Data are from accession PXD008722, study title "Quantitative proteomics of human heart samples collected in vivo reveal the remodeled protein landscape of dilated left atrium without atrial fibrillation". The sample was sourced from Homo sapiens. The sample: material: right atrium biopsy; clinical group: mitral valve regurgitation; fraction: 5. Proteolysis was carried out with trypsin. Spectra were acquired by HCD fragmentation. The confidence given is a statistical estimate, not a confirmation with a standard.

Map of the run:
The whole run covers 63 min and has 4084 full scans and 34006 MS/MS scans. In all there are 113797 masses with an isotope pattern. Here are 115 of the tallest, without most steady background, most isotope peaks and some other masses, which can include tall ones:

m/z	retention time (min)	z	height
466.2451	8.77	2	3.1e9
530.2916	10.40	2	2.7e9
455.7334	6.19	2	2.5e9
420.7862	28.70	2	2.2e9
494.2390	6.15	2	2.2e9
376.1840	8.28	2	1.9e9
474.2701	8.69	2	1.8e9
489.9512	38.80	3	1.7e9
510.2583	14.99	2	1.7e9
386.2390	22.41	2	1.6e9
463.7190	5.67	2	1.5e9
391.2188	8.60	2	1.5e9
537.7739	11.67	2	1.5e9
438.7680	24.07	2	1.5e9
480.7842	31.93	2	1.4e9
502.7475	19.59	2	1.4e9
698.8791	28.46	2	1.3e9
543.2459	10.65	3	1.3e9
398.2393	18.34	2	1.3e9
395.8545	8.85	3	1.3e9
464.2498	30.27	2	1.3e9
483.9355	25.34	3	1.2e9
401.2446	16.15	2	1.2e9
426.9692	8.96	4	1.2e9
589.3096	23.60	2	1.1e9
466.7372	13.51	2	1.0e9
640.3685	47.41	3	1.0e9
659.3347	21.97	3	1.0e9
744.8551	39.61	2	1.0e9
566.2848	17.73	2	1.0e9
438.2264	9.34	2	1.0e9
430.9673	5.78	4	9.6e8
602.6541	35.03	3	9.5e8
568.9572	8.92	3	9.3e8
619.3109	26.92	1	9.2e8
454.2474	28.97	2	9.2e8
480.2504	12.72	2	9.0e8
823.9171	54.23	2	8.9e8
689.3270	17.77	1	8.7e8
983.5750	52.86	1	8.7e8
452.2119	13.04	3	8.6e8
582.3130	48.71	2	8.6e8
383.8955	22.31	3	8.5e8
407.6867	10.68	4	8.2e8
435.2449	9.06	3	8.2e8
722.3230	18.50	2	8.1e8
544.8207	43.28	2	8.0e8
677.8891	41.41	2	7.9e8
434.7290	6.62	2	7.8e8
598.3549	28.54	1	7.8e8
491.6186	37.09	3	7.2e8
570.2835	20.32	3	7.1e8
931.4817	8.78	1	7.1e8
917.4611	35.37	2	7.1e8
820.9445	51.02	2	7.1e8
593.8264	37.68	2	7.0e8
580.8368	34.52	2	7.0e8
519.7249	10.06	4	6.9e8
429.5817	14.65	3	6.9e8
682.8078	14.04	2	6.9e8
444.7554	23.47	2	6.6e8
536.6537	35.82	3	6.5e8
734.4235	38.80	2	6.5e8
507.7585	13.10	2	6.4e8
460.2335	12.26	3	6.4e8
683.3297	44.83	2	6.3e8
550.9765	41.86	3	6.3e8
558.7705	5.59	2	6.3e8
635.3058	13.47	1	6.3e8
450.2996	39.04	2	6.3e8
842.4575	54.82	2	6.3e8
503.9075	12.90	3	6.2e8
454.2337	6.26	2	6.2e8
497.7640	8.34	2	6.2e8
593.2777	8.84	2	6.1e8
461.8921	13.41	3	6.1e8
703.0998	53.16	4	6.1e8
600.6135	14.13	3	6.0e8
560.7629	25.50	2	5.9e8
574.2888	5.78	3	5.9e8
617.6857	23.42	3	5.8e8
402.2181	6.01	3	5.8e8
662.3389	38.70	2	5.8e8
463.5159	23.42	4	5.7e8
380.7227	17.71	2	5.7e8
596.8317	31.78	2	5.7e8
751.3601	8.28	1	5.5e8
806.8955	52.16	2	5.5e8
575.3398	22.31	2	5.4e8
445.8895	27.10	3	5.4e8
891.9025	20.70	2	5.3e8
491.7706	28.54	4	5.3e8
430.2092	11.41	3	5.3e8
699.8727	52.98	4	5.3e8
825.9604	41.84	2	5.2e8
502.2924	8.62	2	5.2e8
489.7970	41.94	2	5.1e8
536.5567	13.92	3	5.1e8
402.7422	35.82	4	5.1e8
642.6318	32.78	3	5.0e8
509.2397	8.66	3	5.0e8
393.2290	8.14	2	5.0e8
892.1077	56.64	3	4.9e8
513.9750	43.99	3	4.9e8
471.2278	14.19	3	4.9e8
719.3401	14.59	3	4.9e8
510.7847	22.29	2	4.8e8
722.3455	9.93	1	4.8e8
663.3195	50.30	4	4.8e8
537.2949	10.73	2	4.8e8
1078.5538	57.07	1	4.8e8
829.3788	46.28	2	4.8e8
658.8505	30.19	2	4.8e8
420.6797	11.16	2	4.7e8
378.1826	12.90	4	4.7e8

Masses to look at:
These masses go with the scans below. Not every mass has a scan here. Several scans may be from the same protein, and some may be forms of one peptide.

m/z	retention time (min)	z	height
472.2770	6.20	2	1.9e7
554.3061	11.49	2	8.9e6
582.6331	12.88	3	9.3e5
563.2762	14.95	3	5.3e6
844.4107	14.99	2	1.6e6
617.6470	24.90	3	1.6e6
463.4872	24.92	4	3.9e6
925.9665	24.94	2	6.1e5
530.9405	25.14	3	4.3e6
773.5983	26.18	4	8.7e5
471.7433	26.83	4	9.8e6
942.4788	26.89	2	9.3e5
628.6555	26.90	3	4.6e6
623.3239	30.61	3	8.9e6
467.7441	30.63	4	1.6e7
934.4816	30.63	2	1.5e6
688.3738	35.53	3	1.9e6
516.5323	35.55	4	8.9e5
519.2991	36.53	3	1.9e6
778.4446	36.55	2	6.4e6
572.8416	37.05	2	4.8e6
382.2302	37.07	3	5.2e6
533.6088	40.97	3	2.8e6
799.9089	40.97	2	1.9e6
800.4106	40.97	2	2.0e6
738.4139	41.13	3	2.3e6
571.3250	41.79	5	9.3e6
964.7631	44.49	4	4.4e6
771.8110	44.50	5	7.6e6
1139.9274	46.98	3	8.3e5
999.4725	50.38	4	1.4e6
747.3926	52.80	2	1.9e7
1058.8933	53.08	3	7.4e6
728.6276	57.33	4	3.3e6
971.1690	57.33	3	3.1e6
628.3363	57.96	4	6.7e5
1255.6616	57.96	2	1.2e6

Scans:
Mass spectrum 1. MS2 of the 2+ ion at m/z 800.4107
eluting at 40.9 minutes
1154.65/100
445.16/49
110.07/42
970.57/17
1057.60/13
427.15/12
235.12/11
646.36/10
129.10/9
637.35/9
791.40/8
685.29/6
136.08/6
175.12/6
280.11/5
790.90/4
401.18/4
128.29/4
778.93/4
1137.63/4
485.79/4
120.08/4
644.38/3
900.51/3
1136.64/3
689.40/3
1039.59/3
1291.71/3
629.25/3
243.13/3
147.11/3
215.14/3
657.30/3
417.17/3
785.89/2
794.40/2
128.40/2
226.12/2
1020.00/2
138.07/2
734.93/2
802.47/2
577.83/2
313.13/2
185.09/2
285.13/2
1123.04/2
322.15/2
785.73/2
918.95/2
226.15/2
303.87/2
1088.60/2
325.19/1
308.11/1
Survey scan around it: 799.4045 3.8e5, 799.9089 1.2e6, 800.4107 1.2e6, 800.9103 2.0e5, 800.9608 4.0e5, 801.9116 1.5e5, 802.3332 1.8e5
Peak assignments:
  175.12 y1+
  689.40 y6+
  802.47 y7+
  970.57 y9+
  485.79 y9++
  1057.60 y10+
  1154.65 y11+
  577.83 y11++
  1291.71 y12+
  646.36 y12++
  308.11 b2+
  445.16 b3+
  629.25 b5+
  1039.59 y10-H2O+
  1136.64 y11-H2O+
  1137.63 y11-NH3+
  637.35 y12-H2O++
  427.15 b3-H2O+
  280.11 a2+
  417.17 a3+
  790.90 precursor-H2O++
  791.40 precursor-NH3++
  185.09 PS internal
  235.12 HP internal
  285.13 FH internal
  322.15 HPS internal
  110.07 immonium H
  120.08 immonium F
Best hit: C(+57.02)FHPSPALSSLINR via the M+1 peak, 0.99
Source protein: Muscular LMNA-interacting protein (MLIP, Q5VWP3)

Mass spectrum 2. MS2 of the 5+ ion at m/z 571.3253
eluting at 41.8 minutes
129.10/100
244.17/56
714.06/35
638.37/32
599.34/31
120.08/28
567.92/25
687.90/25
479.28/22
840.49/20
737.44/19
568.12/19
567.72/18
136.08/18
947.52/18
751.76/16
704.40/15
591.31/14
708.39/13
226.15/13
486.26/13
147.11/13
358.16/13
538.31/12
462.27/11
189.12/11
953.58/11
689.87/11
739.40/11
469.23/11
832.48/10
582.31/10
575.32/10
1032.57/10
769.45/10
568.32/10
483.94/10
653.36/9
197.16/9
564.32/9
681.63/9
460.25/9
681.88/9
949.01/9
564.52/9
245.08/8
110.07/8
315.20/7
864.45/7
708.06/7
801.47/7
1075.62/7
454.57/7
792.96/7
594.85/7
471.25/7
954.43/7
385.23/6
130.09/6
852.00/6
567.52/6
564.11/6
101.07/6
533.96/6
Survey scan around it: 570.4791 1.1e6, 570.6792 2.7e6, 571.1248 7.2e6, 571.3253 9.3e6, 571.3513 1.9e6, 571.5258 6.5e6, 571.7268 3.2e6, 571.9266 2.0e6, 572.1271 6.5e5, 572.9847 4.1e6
Peak assignments: -
Best hit: unidentified

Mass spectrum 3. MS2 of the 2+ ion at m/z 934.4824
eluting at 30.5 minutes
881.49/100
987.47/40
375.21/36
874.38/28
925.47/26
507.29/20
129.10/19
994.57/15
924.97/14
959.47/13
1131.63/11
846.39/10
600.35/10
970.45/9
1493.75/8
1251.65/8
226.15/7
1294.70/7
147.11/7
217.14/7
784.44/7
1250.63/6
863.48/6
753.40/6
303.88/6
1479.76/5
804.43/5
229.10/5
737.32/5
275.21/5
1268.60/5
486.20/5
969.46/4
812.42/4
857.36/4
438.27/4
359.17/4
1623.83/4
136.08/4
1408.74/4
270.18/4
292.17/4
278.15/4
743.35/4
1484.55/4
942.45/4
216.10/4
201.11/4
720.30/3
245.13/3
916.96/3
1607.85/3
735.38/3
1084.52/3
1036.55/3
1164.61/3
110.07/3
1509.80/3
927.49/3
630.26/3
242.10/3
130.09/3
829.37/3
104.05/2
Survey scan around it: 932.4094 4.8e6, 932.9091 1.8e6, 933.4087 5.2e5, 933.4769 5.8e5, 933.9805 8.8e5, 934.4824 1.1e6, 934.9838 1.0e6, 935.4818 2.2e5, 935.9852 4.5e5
Peak assignments:
  147.11 y1+
  278.15 y2+
  375.21 y3+
  600.35 y5+
  784.44 y7+
  881.49 y8+
  994.57 y9+
  1131.63 y10+
  1294.70 y11+
  1408.74 y12+
  1509.80 y13+
  1623.83 y14+
  812.42 y14++
  245.13 b2+
  359.17 b3+
  737.32 b6+
  874.38 b7+
  987.47 b8+
  1084.52 b9+
  1268.60 b11+
  1493.75 b13+
  129.10 y1-H2O+
  130.09 y1-NH3+
  863.48 y8-H2O+
  720.30 b6-NH3+
  857.36 b7-NH3+
  969.46 b8-H2O+
  970.45 b8-NH3+
  217.14 a2+
  846.39 a7+
  959.47 a8+
  925.47 precursor-H2O++
  201.11 PM-CO internal
  216.10 NT internal
  226.15 PK internal
  229.10 PM internal
  507.29 PPSPK internal
  104.05 immonium M
  110.07 immonium H
  136.08 immonium Y
Best hit: MLNTNYHLPPSPKPMK, 0.99
Source protein: ATP synthase F(0) complex subunit 8 (MT-ATP8, P03928)

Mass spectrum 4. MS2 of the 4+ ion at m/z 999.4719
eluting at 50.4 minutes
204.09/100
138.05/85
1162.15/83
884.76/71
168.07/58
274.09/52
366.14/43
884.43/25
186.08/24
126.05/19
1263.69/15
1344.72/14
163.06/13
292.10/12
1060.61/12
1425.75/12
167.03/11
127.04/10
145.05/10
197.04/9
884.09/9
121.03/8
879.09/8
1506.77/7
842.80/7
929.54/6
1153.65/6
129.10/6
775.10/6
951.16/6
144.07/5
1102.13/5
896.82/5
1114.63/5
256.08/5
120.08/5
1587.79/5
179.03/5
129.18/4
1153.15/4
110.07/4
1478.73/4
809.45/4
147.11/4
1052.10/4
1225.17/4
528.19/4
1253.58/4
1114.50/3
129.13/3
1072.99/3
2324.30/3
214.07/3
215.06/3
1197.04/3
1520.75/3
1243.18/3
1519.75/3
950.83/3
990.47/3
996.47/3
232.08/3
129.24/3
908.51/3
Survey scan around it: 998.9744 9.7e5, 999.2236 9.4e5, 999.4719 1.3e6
Peak assignments: -
Best hit: none found

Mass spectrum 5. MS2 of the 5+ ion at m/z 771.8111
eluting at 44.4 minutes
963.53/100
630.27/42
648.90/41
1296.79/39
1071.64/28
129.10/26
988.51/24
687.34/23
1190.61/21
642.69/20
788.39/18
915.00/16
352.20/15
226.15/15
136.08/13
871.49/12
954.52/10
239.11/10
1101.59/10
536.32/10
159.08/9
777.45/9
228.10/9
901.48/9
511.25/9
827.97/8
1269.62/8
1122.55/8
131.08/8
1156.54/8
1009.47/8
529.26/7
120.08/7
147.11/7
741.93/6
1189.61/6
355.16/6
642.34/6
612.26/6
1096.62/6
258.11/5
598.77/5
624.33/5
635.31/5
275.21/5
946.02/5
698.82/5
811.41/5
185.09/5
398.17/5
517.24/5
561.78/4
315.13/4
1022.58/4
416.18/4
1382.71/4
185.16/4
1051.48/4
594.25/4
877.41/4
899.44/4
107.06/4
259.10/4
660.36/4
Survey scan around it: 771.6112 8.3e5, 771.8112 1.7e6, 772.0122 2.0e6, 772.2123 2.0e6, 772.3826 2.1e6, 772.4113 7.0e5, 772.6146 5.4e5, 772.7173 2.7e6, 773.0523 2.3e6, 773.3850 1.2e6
Peak assignments:
  147.11 y1+
  275.21 y2+
  1071.64 y10+
  536.32 y10++
  1296.79 y12+
  648.90 y12++
  741.93 y14++
  777.45 y15++
  827.97 y16++
  871.49 y17++
  915.00 y18++
  963.53 y19++
  642.69 y19+++
  159.08 b2+
  660.36 b7+
  129.10 y1-H2O+
  954.52 y19-H2O++
  228.10 b3-H2O+
  315.13 b4-H2O+
  416.18 b5-H2O+
  529.26 b6-H2O+
  642.34 b7-H2O+
  899.44 b18-H2O++
  131.08 a2+
  185.09 PS internal
  226.15 PK internal
  258.11 AAD internal
  259.10 GSN internal
  355.16 AADP internal
  120.08 immonium F
Best hit: GTSSTLLFPHSTQLSGSNLPSSTAADPKPGLTSEVLKK via the M+1 peak, 0.90
Source protein: Muscular LMNA-interacting protein (MLIP, Q5VWP3)

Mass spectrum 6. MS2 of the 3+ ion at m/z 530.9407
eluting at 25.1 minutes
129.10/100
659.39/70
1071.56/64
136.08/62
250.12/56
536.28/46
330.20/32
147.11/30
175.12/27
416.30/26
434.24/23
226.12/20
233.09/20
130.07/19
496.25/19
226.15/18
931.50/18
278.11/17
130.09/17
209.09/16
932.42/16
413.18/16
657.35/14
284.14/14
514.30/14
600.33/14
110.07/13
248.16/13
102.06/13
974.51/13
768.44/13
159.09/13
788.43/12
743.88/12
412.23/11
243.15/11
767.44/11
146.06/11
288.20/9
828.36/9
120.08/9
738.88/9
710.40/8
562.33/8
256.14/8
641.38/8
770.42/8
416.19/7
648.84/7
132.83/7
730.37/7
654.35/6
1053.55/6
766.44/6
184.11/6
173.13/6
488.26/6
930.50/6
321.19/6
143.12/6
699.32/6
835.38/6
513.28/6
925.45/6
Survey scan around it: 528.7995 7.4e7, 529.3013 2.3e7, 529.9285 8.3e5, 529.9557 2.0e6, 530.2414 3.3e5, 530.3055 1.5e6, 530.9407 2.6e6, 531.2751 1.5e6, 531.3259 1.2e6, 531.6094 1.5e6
Peak assignments:
  147.11 y1+
  248.16 y2+
  434.24 y3+
  562.33 y4+
  659.39 y5+
  330.20 y5++
  788.43 y6+
  974.51 y7+
  1071.56 y8+
  536.28 y8++
  600.33 y9++
  657.35 y10++
  738.88 y11++
  278.11 b2+
  932.42 b7+
  129.10 y1-H2O+
  130.09 y1-NH3+
  641.38 y5-H2O+
  321.19 y5-H2O++
  770.42 y6-H2O+
  1053.55 y8-H2O+
  648.84 y10-NH3++
  730.37 y11-NH3++
  250.12 a2+
  226.15 KP internal
  243.15 NK internal
  256.14 PW-CO internal
  284.14 PW internal
  412.23 KPW internal
  413.18 PWE internal
  513.28 PKWT internal
  102.06 immonium E
  136.08 immonium Y
  159.09 immonium W
Best hit: NYNKPWEPKWTK, 0.99
Source protein: ATP synthase F(0) complex subunit 8 (MT-ATP8, P03928)

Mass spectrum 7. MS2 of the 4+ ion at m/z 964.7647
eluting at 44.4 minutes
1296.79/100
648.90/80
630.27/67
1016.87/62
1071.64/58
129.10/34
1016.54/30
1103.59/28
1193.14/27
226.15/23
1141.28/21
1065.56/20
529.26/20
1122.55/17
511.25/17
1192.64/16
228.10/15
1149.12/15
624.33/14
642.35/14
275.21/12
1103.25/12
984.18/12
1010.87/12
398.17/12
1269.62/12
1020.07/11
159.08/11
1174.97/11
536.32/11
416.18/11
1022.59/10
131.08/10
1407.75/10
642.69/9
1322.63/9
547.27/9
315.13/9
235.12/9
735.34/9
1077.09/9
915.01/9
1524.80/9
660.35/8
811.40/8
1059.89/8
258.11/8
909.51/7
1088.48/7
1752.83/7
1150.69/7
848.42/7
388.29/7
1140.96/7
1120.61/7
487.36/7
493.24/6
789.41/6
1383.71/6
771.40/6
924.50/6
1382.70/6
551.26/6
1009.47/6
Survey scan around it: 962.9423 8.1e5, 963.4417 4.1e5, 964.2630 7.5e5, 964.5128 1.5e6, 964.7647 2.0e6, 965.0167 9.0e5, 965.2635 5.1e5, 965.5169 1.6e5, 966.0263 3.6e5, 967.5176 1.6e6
Peak assignments:
  275.21 y2+
  388.29 y3+
  487.36 y4+
  1071.64 y10+
  536.32 y10++
  1296.79 y12+
  648.90 y12++
  915.01 y18++
  642.69 y19+++
  1020.07 y20++
  1077.09 y21++
  1120.61 y22++
  1149.12 y23++
  1192.64 y24++
  984.18 y29+++
  1016.54 y30+++
  1065.56 y31+++
  1103.25 y32+++
  1140.96 y33+++
  159.08 b2+
  547.27 b6+
  660.35 b7+
  129.10 y1-H2O+
  228.10 b3-H2O+
  315.13 b4-H2O+
  416.18 b5-H2O+
  529.26 b6-H2O+
  642.35 b7-H2O+
  789.41 b8-H2O+
  131.08 a2+
  226.15 PK internal
  235.12 PH internal
  258.11 AAD internal
  551.26 PHSTQ internal
  1016.87 y30+++ iso1
  1103.59 y32+++ iso1
  1193.14 y24++ iso1
Best hit: GTSSTLLFPHSTQLSGSNLPSSTAADPKPGLTSEVLKK via the M+2 peak, 0.98
Source protein: Muscular LMNA-interacting protein (MLIP, Q5VWP3)

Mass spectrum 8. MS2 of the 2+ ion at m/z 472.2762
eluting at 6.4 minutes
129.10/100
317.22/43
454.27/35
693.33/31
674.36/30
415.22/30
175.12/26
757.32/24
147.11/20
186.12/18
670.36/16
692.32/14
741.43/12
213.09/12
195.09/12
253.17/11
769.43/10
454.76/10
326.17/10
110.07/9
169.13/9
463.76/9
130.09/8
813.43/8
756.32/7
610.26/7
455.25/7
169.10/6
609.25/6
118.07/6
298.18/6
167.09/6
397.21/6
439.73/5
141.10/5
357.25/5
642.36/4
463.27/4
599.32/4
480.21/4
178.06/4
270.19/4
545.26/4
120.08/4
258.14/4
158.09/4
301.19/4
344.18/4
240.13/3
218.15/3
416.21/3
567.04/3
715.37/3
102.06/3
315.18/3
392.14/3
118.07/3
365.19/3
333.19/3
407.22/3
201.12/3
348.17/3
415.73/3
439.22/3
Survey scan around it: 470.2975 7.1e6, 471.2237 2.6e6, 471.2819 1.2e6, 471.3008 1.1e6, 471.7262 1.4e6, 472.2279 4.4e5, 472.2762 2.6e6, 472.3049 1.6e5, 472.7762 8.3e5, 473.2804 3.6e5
Peak assignments:
  175.12 y1+
  674.36 y7+
  415.73 y8++
  270.19 b2+
  599.32 b6+
  670.36 b7+
  769.43 b8+
  158.09 y1-NH3+
  813.43 y8-NH3+
  407.22 y8-NH3++
  253.17 b2-NH3+
  642.36 a7+
  741.43 a8+
  463.27 precursor-H2O++
  463.76 precursor-NH3++
Best hit: LRGSANAVR, 0.99
Source protein: Mitochondrial import inner membrane translocase subunit Tim17-B (TIMM17B, O60830)
Likely also present: GKFEDM(+15.99)AK (2+), giving y1+ 147.11, b2+ 186.12, y2+ 218.15, b3+ 333.19, y3+ 365.19, y4+ 480.21, y5+ 609.25, y6+ 756.32

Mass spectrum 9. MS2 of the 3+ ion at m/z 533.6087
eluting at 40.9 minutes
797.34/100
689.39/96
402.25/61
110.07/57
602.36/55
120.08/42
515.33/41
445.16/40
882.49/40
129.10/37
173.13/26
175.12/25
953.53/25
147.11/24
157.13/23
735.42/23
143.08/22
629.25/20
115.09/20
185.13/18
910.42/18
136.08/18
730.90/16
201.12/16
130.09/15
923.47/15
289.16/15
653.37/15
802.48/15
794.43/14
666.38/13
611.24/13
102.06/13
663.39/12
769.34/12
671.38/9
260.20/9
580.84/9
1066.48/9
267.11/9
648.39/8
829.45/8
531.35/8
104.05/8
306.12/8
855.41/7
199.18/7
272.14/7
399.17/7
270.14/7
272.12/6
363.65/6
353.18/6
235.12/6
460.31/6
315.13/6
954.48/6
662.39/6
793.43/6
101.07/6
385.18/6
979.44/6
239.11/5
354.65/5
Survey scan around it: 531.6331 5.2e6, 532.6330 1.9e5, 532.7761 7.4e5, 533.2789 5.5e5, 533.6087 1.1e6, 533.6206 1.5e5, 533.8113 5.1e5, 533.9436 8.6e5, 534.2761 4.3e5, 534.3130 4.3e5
Peak assignments:
  175.12 y1+
  289.16 y2+
  402.25 y3+
  515.33 y4+
  602.36 y5+
  689.39 y6+
  802.48 y7+
  445.16 b3+
  629.25 b5+
  315.13 b5++
  363.65 b6++
  797.34 b7+
  399.17 b7++
  910.42 b8+
  272.14 y2-NH3+
  671.38 y6-H2O+
  611.24 b5-H2O+
  306.12 b5-H2O++
  354.65 b6-H2O++
  979.44 b9-H2O+
  1066.48 b10-H2O+
  769.34 a7+
  173.13 LS-CO internal
  201.12 LS internal
  235.12 HP internal
  353.18 PSPA internal
  110.07 immonium H
  120.08 immonium F
Best hit: C(+57.02)FHPSPALSSLINR, 0.99
Source protein: Muscular LMNA-interacting protein (MLIP, Q5VWP3)
Likely also present: IAFSSTSLLK (2+), giving y1+ 147.11, b2+ 185.13, y2+ 260.20, y4+ 460.31, y6+ 648.39, y7+ 735.42, y8+ 882.49, y9+ 953.53

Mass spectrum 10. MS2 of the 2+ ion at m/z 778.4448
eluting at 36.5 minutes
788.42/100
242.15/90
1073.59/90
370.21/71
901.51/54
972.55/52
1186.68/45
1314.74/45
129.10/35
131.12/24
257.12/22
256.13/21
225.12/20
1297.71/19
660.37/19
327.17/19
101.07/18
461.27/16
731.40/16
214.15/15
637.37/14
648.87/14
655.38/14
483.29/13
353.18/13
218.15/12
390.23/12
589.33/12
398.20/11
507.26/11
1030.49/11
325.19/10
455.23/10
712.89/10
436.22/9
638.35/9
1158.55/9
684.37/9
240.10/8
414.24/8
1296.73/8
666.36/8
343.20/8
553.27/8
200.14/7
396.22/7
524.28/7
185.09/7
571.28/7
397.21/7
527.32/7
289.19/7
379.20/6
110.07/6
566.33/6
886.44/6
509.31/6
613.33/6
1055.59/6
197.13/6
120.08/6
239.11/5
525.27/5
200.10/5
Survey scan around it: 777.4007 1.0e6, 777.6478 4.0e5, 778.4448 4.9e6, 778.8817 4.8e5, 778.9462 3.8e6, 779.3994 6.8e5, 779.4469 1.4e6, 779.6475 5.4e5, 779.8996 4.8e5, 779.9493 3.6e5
Peak assignments:
  218.15 y2+
  289.19 y3+
  390.23 y4+
  461.27 y5+
  589.33 y6+
  660.37 y7+
  731.40 y8+
  788.42 y9+
  901.51 y10+
  972.55 y11+
  1073.59 y12+
  1186.68 y13+
  1314.74 y14+
  242.15 b2+
  370.21 b3+
  483.29 b4+
  655.38 b6+
  200.14 y2-H2O+
  1055.59 y12-H2O+
  1296.73 y14-H2O+
  1297.71 y14-NH3+
  648.87 y14-H2O++
  712.89 y15-H2O++
  225.12 b2-NH3+
  353.18 b3-NH3+
  566.33 b5-H2O+
  637.37 b6-H2O+
  638.35 b6-NH3+
  214.15 a2+
  200.10 AQ internal
  257.12 QQ internal
  325.19 QLT-H2O internal
  343.20 QLT internal
  414.24 QLTA internal
  101.07 immonium Q
Best hit: IQQLTALGAAQATAKA, 0.99
Source protein: Prefoldin subunit 5 (PFDN5, Q99471)

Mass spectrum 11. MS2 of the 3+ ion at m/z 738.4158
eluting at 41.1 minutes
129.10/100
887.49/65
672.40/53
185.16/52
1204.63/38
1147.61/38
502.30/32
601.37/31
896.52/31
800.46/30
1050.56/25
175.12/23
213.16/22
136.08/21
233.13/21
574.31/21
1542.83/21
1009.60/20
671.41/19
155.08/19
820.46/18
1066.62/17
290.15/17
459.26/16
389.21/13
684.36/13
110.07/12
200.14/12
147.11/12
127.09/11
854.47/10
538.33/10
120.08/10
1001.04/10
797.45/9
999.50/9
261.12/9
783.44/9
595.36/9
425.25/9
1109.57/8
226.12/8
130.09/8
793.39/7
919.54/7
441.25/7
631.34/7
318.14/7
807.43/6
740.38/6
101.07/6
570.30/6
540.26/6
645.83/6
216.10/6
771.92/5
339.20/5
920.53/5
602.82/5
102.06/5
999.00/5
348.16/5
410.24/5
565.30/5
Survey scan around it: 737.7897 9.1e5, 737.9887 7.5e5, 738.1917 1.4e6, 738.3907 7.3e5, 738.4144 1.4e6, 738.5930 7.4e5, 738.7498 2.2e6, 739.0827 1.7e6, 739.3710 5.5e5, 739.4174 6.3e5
Peak assignments:
  175.12 y1+
  290.15 y2+
  389.21 y3+
  502.30 y4+
  601.37 y5+
  672.40 y6+
  800.46 y7+
  887.49 y8+
  1050.56 y9+
  1147.61 y10+
  574.31 y10++
  1204.63 y11+
  602.82 y11++
  1542.83 y15+
  771.92 y15++
  807.43 y16++
  1001.04 y20++
  213.16 b2+
  671.41 b7+
  896.52 b10+
  1009.60 b11+
  1066.62 b12+
  783.44 y7-NH3+
  565.30 y10-H2O++
  185.16 a2+
  127.09 PG-CO internal
  155.08 PG internal
  200.14 AK internal
  216.10 SQ internal
  226.12 APG internal
  233.13 PY-CO internal
  261.12 PY internal
  318.14 GPY internal
  339.20 PGAI internal
  348.16 PYS internal
  101.07 immonium Q
  136.08 immonium Y
Best hit: VISTAKAPGAIGPYSQAVLVDR, 0.99
Source protein: 2-iminobutanoate/2-iminopropanoate deaminase (RIDA, P52758)

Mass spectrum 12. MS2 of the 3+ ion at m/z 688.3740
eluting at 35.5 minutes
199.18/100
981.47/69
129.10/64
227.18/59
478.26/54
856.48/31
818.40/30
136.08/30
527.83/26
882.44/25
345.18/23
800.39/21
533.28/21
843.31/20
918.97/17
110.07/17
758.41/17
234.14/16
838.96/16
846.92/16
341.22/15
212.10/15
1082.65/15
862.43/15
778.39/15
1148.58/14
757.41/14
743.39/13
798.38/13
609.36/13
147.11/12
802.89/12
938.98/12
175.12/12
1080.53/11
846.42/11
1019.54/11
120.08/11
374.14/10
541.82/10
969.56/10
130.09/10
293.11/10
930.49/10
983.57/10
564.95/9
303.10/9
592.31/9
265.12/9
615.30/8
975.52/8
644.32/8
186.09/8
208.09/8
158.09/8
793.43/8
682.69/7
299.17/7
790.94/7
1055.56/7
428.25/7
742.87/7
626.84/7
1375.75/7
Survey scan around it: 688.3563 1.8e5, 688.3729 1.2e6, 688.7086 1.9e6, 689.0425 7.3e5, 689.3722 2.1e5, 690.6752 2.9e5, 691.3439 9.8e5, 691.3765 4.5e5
Peak assignments:
  147.11 y1+
  234.14 y2+
  478.26 y4+
  592.31 y5+
  345.18 y6++
  818.40 y7+
  981.47 y8+
  1080.53 y9+
  798.38 y13++
  862.43 y14++
  918.97 y15++
  975.52 y16++
  227.18 b2+
  983.57 b8+
  1082.65 b9+
  541.82 b9++
  793.43 b13++
  129.10 y1-H2O+
  130.09 y1-NH3+
  800.39 y7-H2O+
  199.18 a2+
  682.69 precursor-NH3+++
  212.10 PN internal
  265.12 YE-CO internal
  293.11 YE internal
  120.08 immonium F
  136.08 immonium Y
Best hit: ILLKKEEEVYEPNPFSK, 0.99
Source protein: Muscular LMNA-interacting protein (MLIP, Q5VWP3)

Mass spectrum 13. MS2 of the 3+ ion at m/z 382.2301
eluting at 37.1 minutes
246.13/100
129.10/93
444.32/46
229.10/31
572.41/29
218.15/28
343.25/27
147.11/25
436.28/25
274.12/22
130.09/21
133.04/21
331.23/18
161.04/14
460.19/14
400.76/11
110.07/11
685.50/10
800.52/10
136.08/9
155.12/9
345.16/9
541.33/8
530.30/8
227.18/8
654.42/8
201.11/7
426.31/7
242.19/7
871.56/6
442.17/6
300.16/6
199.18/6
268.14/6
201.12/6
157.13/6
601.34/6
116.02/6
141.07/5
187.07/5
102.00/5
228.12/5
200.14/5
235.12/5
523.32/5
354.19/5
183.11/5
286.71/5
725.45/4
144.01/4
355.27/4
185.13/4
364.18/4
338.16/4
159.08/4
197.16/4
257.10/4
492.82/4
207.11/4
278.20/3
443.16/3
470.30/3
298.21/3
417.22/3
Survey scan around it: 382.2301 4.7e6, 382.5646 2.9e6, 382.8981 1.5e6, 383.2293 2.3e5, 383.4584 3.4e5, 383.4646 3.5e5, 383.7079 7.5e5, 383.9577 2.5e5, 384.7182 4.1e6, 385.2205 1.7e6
Peak assignments:
  147.11 y1+
  218.15 y2+
  331.23 y3+
  444.32 y4+
  572.41 y5+
  286.71 y5++
  685.50 y6+
  343.25 y6++
  800.52 y7+
  400.76 y7++
  871.56 y8+
  436.28 y8++
  492.82 y9++
  274.12 b2+
  345.16 b3+
  460.19 b4+
  129.10 y1-H2O+
  130.09 y1-NH3+
  200.14 y2-H2O+
  201.12 y2-NH3+
  426.31 y4-H2O+
  278.20 y5-NH3++
  442.17 b4-H2O+
  133.04 a1+
  246.13 a2+
  157.13 IA-CO internal
  159.08 AD-CO internal
  185.13 IA internal
  187.07 AD internal
  199.18 LL-CO internal
  227.18 LL internal
  242.19 LK internal
  298.21 LLA internal
  300.16 IAD internal
  355.27 LKL internal
  470.30 DLKL internal
Best hit: C(+57.02)IADLKLLAK, 0.99
Source protein: ATP synthase peripheral stalk subunit b, mitochondrial (ATP5PB, P24539)

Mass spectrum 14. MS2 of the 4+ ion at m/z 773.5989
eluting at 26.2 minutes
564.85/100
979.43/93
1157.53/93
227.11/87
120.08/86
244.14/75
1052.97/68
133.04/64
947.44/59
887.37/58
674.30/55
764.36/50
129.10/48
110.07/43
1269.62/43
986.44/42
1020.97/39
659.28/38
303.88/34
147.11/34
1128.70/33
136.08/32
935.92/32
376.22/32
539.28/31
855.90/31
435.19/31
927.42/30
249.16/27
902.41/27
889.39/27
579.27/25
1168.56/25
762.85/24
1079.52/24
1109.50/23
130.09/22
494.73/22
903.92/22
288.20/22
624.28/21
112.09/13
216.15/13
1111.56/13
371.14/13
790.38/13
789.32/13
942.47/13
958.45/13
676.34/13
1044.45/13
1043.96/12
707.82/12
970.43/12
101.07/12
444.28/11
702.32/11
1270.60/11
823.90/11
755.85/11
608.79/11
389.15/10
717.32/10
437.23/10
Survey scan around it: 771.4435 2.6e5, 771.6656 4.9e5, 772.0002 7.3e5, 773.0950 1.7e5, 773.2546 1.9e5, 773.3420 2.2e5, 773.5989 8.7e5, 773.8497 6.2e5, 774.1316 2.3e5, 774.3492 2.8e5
Peak assignments: -
Best hit: no confident match

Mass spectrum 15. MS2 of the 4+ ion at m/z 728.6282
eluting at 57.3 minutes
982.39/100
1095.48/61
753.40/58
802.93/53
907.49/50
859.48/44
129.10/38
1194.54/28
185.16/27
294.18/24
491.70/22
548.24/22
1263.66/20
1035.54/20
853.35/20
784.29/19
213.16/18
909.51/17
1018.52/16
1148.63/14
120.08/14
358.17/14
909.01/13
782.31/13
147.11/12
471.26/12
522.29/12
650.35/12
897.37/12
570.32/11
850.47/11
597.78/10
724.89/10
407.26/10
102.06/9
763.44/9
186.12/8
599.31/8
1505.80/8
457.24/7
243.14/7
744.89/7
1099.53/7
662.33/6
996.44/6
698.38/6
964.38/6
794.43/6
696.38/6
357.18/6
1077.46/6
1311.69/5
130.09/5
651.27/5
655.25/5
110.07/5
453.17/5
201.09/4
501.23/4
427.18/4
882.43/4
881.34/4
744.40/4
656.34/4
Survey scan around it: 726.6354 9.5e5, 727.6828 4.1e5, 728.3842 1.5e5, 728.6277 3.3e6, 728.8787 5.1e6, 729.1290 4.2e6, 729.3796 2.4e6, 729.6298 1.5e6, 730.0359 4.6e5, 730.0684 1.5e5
Peak assignments:
  147.11 y1+
  294.18 y2+
  407.26 y3+
  522.29 y4+
  650.35 y5+
  763.44 y6+
  850.47 y7+
  907.49 y8+
  1035.54 y9+
  1148.63 y10+
  1263.66 y11+
  696.38 y12++
  724.89 y13++
  1505.80 y14+
  753.40 y14++
  802.93 y15++
  859.48 y16++
  909.01 y17++
  651.27 b6+
  782.31 b7+
  853.35 b8+
  427.18 b8++
  982.39 b9+
  491.70 b9++
  1095.48 b10+
  548.24 b10++
  1194.54 b11+
  597.78 b11++
  882.43 b17++
  129.10 y1-H2O+
  130.09 y1-NH3+
  1018.52 y9-NH3+
  744.40 y14-H2O++
  744.89 y14-NH3++
  794.43 y15-NH3++
  964.38 b9-H2O+
  1077.46 b10-H2O+
  185.16 LV-CO internal
  186.12 GK internal
  201.09 AE internal
  213.16 LV internal
  243.14 GGK internal
  357.18 DIQ internal
  358.17 GGKD internal
  453.17 HAED internal
  102.06 immonium E
  110.07 immonium H
  120.08 immonium F
  909.51 y17++ iso1
Best hit: TPHAEDMAELVIVGGKDIQGSLQDIFK, 0.99
Source protein: Cadherin-13 (CDH13, P55290)

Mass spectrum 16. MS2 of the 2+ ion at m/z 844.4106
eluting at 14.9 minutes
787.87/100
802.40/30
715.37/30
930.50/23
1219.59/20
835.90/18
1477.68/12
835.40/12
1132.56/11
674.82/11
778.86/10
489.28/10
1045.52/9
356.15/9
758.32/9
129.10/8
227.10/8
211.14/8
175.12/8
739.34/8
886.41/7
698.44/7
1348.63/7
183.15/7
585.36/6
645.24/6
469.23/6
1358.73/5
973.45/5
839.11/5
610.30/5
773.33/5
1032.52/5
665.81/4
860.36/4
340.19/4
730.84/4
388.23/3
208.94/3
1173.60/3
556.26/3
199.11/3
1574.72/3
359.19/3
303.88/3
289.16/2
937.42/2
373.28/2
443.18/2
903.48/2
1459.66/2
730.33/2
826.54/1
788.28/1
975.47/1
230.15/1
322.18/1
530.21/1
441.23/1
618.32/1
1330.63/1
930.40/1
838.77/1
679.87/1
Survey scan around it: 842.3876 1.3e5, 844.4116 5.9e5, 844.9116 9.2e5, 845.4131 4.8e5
Peak assignments:
  175.12 y1+
  289.16 y2+
  388.23 y3+
  489.28 y4+
  618.32 y5+
  715.37 y6+
  802.40 y7+
  930.50 y8+
  1045.52 y9+
  1132.56 y10+
  1219.59 y11+
  610.30 y11++
  1348.63 y12+
  674.82 y12++
  1477.68 y13+
  739.34 y13++
  1574.72 y14+
  787.87 y14++
  211.14 b2+
  340.19 b3+
  469.23 b4+
  556.26 b5+
  758.32 b7+
  886.41 b8+
  973.45 b9+
  1330.63 y12-H2O+
  665.81 y12-H2O++
  1459.66 y13-H2O+
  730.33 y13-H2O++
  778.86 y14-H2O++
  322.18 b3-H2O+
  183.15 a2+
  441.23 a4+
  835.40 precursor-H2O++
  835.90 precursor-NH3++
  199.11 PE-CO internal
  227.10 PE internal
  356.15 PEE internal
  443.18 PEES internal
  530.21 PEESS internal
  645.24 PEESSD internal
Best hit: IPEESSDKSPETVNR, 0.99
Source protein: Muscular LMNA-interacting protein (MLIP, Q5VWP3)

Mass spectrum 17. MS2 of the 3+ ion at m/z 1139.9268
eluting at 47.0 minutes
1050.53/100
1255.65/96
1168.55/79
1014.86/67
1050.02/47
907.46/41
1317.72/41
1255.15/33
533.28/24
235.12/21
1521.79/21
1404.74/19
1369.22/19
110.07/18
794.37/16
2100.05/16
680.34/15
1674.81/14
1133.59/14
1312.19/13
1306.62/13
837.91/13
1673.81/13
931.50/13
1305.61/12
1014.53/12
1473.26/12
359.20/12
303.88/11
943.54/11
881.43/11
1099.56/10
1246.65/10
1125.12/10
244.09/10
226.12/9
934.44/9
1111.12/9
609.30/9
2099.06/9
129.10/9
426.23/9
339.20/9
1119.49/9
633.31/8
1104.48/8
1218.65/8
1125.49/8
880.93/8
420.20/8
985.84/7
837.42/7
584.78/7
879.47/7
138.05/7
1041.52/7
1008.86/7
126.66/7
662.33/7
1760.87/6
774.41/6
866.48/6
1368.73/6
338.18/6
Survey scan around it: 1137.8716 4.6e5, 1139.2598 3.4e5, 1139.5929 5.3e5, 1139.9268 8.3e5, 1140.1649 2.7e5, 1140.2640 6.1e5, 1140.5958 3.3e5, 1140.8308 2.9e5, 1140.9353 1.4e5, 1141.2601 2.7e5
Peak assignments:
  359.20 y3+
  774.41 y8+
  934.44 y9+
  1168.55 y11+
  584.78 y11++
  1305.61 y12+
  1673.81 y16+
  837.42 y16++
  1760.87 y17+
  880.93 y17++
  2099.06 y20+
  1050.02 y20++
  1099.56 y21++
  1255.15 y24++
  1368.73 y26++
  609.30 b6+
  680.34 b7+
  794.37 b8+
  907.46 b9+
  1218.65 b12+
  1317.72 b13+
  1041.52 y20-NH3++
  1246.65 y24-NH3++
  244.09 b3-H2O+
  662.33 b7-H2O+
  879.47 a9+
  1133.59 precursor-NH3+++
  226.12 PQ internal
  235.12 PH internal
  339.20 PQL internal
  420.20 PHAN internal
  426.23 NLPT internal
  533.28 PHANL internal
  110.07 immonium H
  881.43 y17++ iso1
  1050.53 y20++ iso1
  1255.65 y24++ iso1
  1306.62 y12+ iso1
  1369.22 y26++ iso1
  1674.81 y16+ iso1
Best hit: SSSLPHANLPTLVPQLSPSALHPHC(+57.02)GSGTLPSR via the M+2 peak, 0.80; else SSSLPHANLPTLVPQ(+0.98)LSPSALHPHC(+57.02)GSGTLPSR via the M+1 peak, 0.10
The extra dalton could be deamidation or an isotope peak.
Source protein: Muscular LMNA-interacting protein (MLIP, Q5VWP3)

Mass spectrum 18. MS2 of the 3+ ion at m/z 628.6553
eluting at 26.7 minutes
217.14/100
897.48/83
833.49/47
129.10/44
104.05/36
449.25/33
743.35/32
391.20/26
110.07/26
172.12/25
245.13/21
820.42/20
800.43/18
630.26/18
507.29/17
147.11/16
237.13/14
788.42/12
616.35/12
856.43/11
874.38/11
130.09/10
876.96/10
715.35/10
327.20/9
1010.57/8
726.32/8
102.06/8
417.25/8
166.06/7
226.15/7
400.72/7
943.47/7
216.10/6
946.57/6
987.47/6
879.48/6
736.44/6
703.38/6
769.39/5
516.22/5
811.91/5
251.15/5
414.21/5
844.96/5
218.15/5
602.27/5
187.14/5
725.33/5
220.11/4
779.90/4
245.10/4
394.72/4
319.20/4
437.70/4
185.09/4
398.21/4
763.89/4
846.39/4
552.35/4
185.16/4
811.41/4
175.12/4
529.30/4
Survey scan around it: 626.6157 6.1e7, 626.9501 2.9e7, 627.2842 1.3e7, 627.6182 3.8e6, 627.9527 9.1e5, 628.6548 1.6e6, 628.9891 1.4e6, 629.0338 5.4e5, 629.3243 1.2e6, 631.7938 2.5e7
Relative to scan 3, this peptide measures about 15.99 Da heavier. Shared peaks include scan 3's b2+, b7+, b8+ and y1+. Shifted by that mass: scan 3's y3+ to 391.20, y5+ to 616.35, y7+ to 800.43, y8+ to 897.48, y9+ to 1010.57.
Peak assignments:
  147.11 y1+
  391.20 y3+
  616.35 y5+
  703.38 y6+
  800.43 y7+
  400.72 y7++
  897.48 y8+
  449.25 y8++
  1010.57 y9+
  820.42 y14++
  876.96 y15++
  245.13 b2+
  874.38 b7+
  437.70 b7++
  987.47 b8+
  129.10 y1-H2O+
  130.09 y1-NH3+
  327.20 y3-CH4SO+
  552.35 y5-CH4SO+
  736.44 y7-CH4SO+
  833.49 y8-CH4SO+
  879.48 y8-H2O+
  417.25 y8-CH4SO++
  946.57 y9-CH4SO+
  788.42 y14-CH4SO++
  811.41 y14-H2O++
  811.91 y14-NH3++
  844.96 y15-CH4SO++
  217.14 a2+
  846.39 a7+
  185.09 PS internal
  216.10 NT internal
  226.15 PK internal
  245.10 PM(+15.99) internal
  251.15 HL internal
  414.21 YHL internal
  507.29 PPSPK internal
  516.22 TNYH internal
  104.05 immonium M
  110.07 immonium H
Best hit: MLNTNYHLPPSPKPM(+15.99)K, 0.99
Source protein: ATP synthase F(0) complex subunit 8 (MT-ATP8, P03928)

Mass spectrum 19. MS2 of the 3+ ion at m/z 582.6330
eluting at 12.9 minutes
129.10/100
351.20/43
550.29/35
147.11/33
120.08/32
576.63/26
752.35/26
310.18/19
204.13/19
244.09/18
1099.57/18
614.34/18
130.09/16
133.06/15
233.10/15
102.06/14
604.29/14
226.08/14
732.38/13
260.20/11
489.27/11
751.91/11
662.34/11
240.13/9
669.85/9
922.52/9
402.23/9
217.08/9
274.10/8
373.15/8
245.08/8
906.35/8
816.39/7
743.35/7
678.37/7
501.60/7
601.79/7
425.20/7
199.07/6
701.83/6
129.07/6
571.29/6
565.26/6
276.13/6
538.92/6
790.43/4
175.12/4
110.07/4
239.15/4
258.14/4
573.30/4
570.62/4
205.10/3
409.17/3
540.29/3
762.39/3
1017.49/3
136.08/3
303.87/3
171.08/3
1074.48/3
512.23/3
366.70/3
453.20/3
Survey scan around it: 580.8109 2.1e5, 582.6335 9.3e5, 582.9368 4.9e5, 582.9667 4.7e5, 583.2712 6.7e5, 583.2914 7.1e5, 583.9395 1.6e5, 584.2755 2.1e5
Peak assignments:
  147.11 y1+
  402.23 y4+
  489.27 y5+
  604.29 y6+
  732.38 y7+
  366.70 y7++
  1099.57 y11+
  550.29 y11++
  614.34 y12++
  678.37 y13++
  751.91 y14++
  501.60 y14+++
  244.09 b2+
  129.10 y1-H2O+
  130.09 y1-NH3+
  669.85 y13-NH3++
  226.08 b2-H2O+
  373.15 b3-H2O+
  102.06 a1+
  576.63 precursor-H2O+++
  276.13 FQ internal
  120.08 immonium F
Best hit: ENFQKPGNVKN(+0.98)SPGTK, 0.99
Source protein: MICOS complex subunit MIC26 (APOO, Q9BUR5)

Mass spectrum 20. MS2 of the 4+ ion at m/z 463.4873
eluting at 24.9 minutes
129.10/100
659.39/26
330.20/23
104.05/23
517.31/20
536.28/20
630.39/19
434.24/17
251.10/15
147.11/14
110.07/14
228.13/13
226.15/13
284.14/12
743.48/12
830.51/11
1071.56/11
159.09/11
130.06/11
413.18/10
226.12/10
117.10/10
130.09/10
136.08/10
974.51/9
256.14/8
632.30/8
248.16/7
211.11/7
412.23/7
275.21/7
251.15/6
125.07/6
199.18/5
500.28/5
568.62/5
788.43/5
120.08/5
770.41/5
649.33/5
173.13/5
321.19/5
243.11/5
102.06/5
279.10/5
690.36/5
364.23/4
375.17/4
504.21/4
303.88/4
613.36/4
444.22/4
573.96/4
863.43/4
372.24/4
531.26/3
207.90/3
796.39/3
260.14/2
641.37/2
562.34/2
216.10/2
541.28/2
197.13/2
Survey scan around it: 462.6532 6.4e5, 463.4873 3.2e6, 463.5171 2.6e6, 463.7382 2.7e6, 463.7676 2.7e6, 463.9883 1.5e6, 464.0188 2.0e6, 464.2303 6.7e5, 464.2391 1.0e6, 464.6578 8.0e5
Compared with scan 6, this peptide measures about 260.12 Da heavier. Recurring here: scan 6's y3+, y4+, y5+, y5++, y6+, y7+, y8+ and y8++.
Peak assignments:
  147.11 y1+
  248.16 y2+
  434.24 y3+
  562.34 y4+
  659.39 y5+
  330.20 y5++
  788.43 y6+
  974.51 y7+
  1071.56 y8+
  536.28 y8++
  796.39 y12++
  573.96 y13+++
  260.14 b2+
  375.17 b3+
  129.10 y1-H2O+
  130.09 y1-NH3+
  641.37 y5-H2O+
  321.19 y5-H2O++
  770.41 y6-H2O+
  412.23 KPW internal
  413.18 PWE internal
  541.28 KPWE internal
  102.06 immonium E
  104.05 immonium M
  136.08 immonium Y
  159.09 immonium W
Best hit: MKN(+0.98)YNKPWEPKWTK, 0.90; else MKNYN(+0.98)KPWEPKWTK, 0.05
Too few site-determining ions to place the modification firmly.
Source protein: ATP synthase F(0) complex subunit 8 (MT-ATP8, P03928)

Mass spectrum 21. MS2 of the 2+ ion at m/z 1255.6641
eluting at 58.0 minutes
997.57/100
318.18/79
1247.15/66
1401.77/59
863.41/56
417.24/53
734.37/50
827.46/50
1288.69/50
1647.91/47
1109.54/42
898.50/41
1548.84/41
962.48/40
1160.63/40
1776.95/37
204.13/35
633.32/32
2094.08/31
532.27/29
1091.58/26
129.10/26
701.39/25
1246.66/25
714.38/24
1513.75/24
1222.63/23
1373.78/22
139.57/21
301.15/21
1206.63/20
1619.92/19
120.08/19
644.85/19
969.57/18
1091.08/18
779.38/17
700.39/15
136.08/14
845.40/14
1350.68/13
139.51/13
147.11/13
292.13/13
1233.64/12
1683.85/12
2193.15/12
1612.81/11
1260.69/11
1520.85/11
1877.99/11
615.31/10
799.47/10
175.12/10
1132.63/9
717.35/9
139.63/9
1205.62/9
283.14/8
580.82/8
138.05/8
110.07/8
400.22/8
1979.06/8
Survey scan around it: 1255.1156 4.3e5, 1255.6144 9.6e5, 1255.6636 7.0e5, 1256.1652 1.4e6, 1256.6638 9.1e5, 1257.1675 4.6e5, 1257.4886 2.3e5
Peak assignments:
  147.11 y1+
  204.13 y2+
  318.18 y3+
  417.24 y4+
  532.27 y5+
  633.32 y6+
  734.37 y7+
  863.41 y8+
  962.48 y9+
  1109.54 y10+
  1222.63 y11+
  1350.68 y12+
  1513.75 y13+
  1612.81 y14+
  1683.85 y15+
  1091.08 y19++
  615.31 b5+
  714.38 b6+
  827.46 b7+
  898.50 b8+
  997.57 b9+
  1160.63 b10+
  1288.69 b11+
  644.85 b11++
  1401.77 b12+
  701.39 b12++
  1548.84 b13+
  1647.91 b14+
  1776.95 b15+
  1877.99 b16+
  1979.06 b17+
  2094.08 b18+
  2193.15 b19+
  129.10 y1-H2O+
  301.15 y3-NH3+
  400.22 y4-NH3+
  845.40 y8-H2O+
  799.47 a7+
  969.57 a9+
  1132.63 a10+
  1260.69 a11+
  1373.78 a12+
  1520.85 a13+
  1619.92 a14+
  1246.66 precursor-H2O++
  1247.15 precursor-NH3++
  292.13 YQ internal
  120.08 immonium F
  136.08 immonium Y
  1091.58 y19++ iso1
Best hit: TLDREVIAVYQLFVETTDVNGK, 0.99
Source protein: Cadherin-13 (CDH13, P55290)

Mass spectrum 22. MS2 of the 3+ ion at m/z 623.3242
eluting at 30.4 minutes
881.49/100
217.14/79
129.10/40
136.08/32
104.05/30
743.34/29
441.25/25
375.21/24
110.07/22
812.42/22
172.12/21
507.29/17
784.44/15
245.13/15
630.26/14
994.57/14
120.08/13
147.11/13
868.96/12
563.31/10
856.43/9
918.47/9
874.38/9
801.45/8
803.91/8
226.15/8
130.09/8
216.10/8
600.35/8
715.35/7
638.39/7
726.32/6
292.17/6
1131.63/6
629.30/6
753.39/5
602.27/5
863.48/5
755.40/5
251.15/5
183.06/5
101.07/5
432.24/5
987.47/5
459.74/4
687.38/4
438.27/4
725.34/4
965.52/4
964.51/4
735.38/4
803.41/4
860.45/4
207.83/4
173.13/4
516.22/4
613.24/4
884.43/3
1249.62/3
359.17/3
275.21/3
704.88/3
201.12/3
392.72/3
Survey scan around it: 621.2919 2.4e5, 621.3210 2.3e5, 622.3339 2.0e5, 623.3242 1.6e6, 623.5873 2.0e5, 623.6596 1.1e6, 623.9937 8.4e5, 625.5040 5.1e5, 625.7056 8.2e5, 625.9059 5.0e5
Same neutral mass as scan 3, in a different charge state and at about the same time. Shared peaks include that scan's y1+, y3+, y5+, y7+, y8+, y9+, y10+ and y14++.
Peak assignments:
  147.11 y1+
  375.21 y3+
  600.35 y5+
  687.38 y6+
  784.44 y7+
  392.72 y7++
  881.49 y8+
  441.25 y8++
  994.57 y9+
  1131.63 y10+
  704.88 y12++
  755.40 y13++
  812.42 y14++
  868.96 y15++
  245.13 b2+
  359.17 b3+
  874.38 b7+
  987.47 b8+
  129.10 y1-H2O+
  130.09 y1-NH3+
  292.17 y5-NH3++
  863.48 y8-H2O+
  432.24 y8-H2O++
  803.41 y14-H2O++
  803.91 y14-NH3++
  860.45 y15-NH3++
  217.14 a2+
  216.10 NT internal
  226.15 PK internal
  251.15 HL internal
  507.29 PPSPK internal
  516.22 TNYH internal
  104.05 immonium M
  110.07 immonium H
  136.08 immonium Y
Best hit: MLNTNYHLPPSPKPMK, 0.99
Source protein: ATP synthase F(0) complex subunit 8 (MT-ATP8, P03928)

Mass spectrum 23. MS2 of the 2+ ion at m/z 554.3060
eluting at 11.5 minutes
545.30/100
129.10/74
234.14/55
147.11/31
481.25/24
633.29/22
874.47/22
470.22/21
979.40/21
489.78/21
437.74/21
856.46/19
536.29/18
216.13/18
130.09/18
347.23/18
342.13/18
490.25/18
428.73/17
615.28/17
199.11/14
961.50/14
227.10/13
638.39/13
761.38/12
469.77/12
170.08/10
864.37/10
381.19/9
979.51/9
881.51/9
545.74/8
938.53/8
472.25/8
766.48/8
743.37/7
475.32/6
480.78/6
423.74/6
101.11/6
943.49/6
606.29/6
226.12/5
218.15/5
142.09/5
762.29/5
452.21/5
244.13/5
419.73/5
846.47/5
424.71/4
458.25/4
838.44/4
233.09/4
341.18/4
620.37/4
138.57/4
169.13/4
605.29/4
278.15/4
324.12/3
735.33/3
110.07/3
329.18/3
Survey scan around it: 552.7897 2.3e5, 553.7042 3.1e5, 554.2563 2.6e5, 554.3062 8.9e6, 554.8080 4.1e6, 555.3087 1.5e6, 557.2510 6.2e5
Peak assignments:
  147.11 y1+
  234.14 y2+
  347.23 y3+
  979.51 y9+
  490.25 y9++
  244.13 b2+
  761.38 b7+
  381.19 b7++
  874.47 b8+
  437.74 b8++
  961.50 b9+
  481.25 b9++
  129.10 y1-H2O+
  130.09 y1-NH3+
  846.47 y8-H2O+
  423.74 y8-H2O++
  226.12 b2-H2O+
  227.10 b2-NH3+
  743.37 b7-H2O+
  856.46 b8-H2O+
  428.73 b8-H2O++
  943.49 b9-H2O+
  472.25 b9-H2O++
  101.11 a1+
  216.13 a2+
  545.30 precursor-H2O++
Best hit: KDVDGVFLSK, 0.65
Source protein: Keratin, type II cytoskeletal 78 (KRT78, Q8N1N4) (or a close relative), a common contaminant, if the peptide is right

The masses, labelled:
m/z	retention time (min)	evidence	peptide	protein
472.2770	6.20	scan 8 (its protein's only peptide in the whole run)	LRGSANAVR	TIMM17B (rests on one peptide)
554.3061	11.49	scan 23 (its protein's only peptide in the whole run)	KDVDGVFLSK (uncertain)	KRT78 (or a close relative), a contaminant, if the peptide is right (rests on one peptide)
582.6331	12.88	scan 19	ENFQKPGNVKN(+0.98)SPGTK	APOO
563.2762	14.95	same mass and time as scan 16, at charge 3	IPEESSDKSPETVNR	MLIP
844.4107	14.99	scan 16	IPEESSDKSPETVNR	MLIP
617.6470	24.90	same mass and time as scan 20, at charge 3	MKN(+0.98)YNKPWEPKWTK (site uncertain)	MT-ATP8
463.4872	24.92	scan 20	MKN(+0.98)YNKPWEPKWTK (site uncertain)	MT-ATP8
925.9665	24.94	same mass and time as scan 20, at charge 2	MKN(+0.98)YNKPWEPKWTK (site uncertain)	MT-ATP8
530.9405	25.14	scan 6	NYNKPWEPKWTK	MT-ATP8
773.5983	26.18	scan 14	unknown	-
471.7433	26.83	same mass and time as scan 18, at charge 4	MLNTNYHLPPSPKPM(+15.99)K	MT-ATP8
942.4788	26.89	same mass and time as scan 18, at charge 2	MLNTNYHLPPSPKPM(+15.99)K	MT-ATP8
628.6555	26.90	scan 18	MLNTNYHLPPSPKPM(+15.99)K	MT-ATP8
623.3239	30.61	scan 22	MLNTNYHLPPSPKPMK	MT-ATP8
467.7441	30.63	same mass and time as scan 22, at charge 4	MLNTNYHLPPSPKPMK	MT-ATP8
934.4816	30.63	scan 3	MLNTNYHLPPSPKPMK	MT-ATP8
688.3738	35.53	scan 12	ILLKKEEEVYEPNPFSK	MLIP
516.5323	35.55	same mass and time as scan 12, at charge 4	ILLKKEEEVYEPNPFSK	MLIP
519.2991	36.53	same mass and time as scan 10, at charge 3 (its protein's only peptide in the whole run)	IQQLTALGAAQATAKA	PFDN5 (rests on one peptide)
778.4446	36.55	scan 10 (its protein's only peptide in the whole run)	IQQLTALGAAQATAKA	PFDN5 (rests on one peptide)
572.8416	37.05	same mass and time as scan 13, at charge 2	C(+57.02)IADLKLLAK	ATP5PB
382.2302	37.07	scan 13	C(+57.02)IADLKLLAK	ATP5PB
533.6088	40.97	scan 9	C(+57.02)FHPSPALSSLINR	MLIP
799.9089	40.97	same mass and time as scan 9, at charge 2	C(+57.02)FHPSPALSSLINR	MLIP
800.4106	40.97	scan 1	C(+57.02)FHPSPALSSLINR via the M+1 peak	MLIP
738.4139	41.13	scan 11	VISTAKAPGAIGPYSQAVLVDR	RIDA
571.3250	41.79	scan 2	unknown	-
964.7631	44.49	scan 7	GTSSTLLFPHSTQLSGSNLPSSTAADPKPGLTSEVLKK via the M+2 peak	MLIP
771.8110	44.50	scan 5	GTSSTLLFPHSTQLSGSNLPSSTAADPKPGLTSEVLKK via the M+1 peak	MLIP
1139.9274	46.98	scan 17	SSSLPHANLPTLVPQLSPSALHPHC(+57.02)GSGTLPSR via the M+2 peak (uncertain)	MLIP
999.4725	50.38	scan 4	unknown	-
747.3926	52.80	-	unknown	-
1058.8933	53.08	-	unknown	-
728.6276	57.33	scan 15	TPHAEDMAELVIVGGKDIQGSLQDIFK	CDH13
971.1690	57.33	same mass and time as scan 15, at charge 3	TPHAEDMAELVIVGGKDIQGSLQDIFK	CDH13
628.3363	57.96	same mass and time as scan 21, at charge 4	TLDREVIAVYQLFVETTDVNGK	CDH13
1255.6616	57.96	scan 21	TLDREVIAVYQLFVETTDVNGK	CDH13

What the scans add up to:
- Scans 1, 5, 7, 9, 12, 16 and 17: 5 peptides of Muscular LMNA-interacting protein (MLIP, Q5VWP3). These scans cover residues 70-84, 292-329, 610-623, 659-691 and 878-894 of its 993 residues.
- Scans 3, 6, 18, 20 and 22: 3 peptides of ATP synthase F(0) complex subunit 8 (MT-ATP8, P03928). These scans cover residues 28-57 of its 68 residues.
- Scans 15 and 21: 2 peptides of Cadherin-13 (CDH13, P55290). These scans cover residues 100-126 and 202-223 of its 713 residues.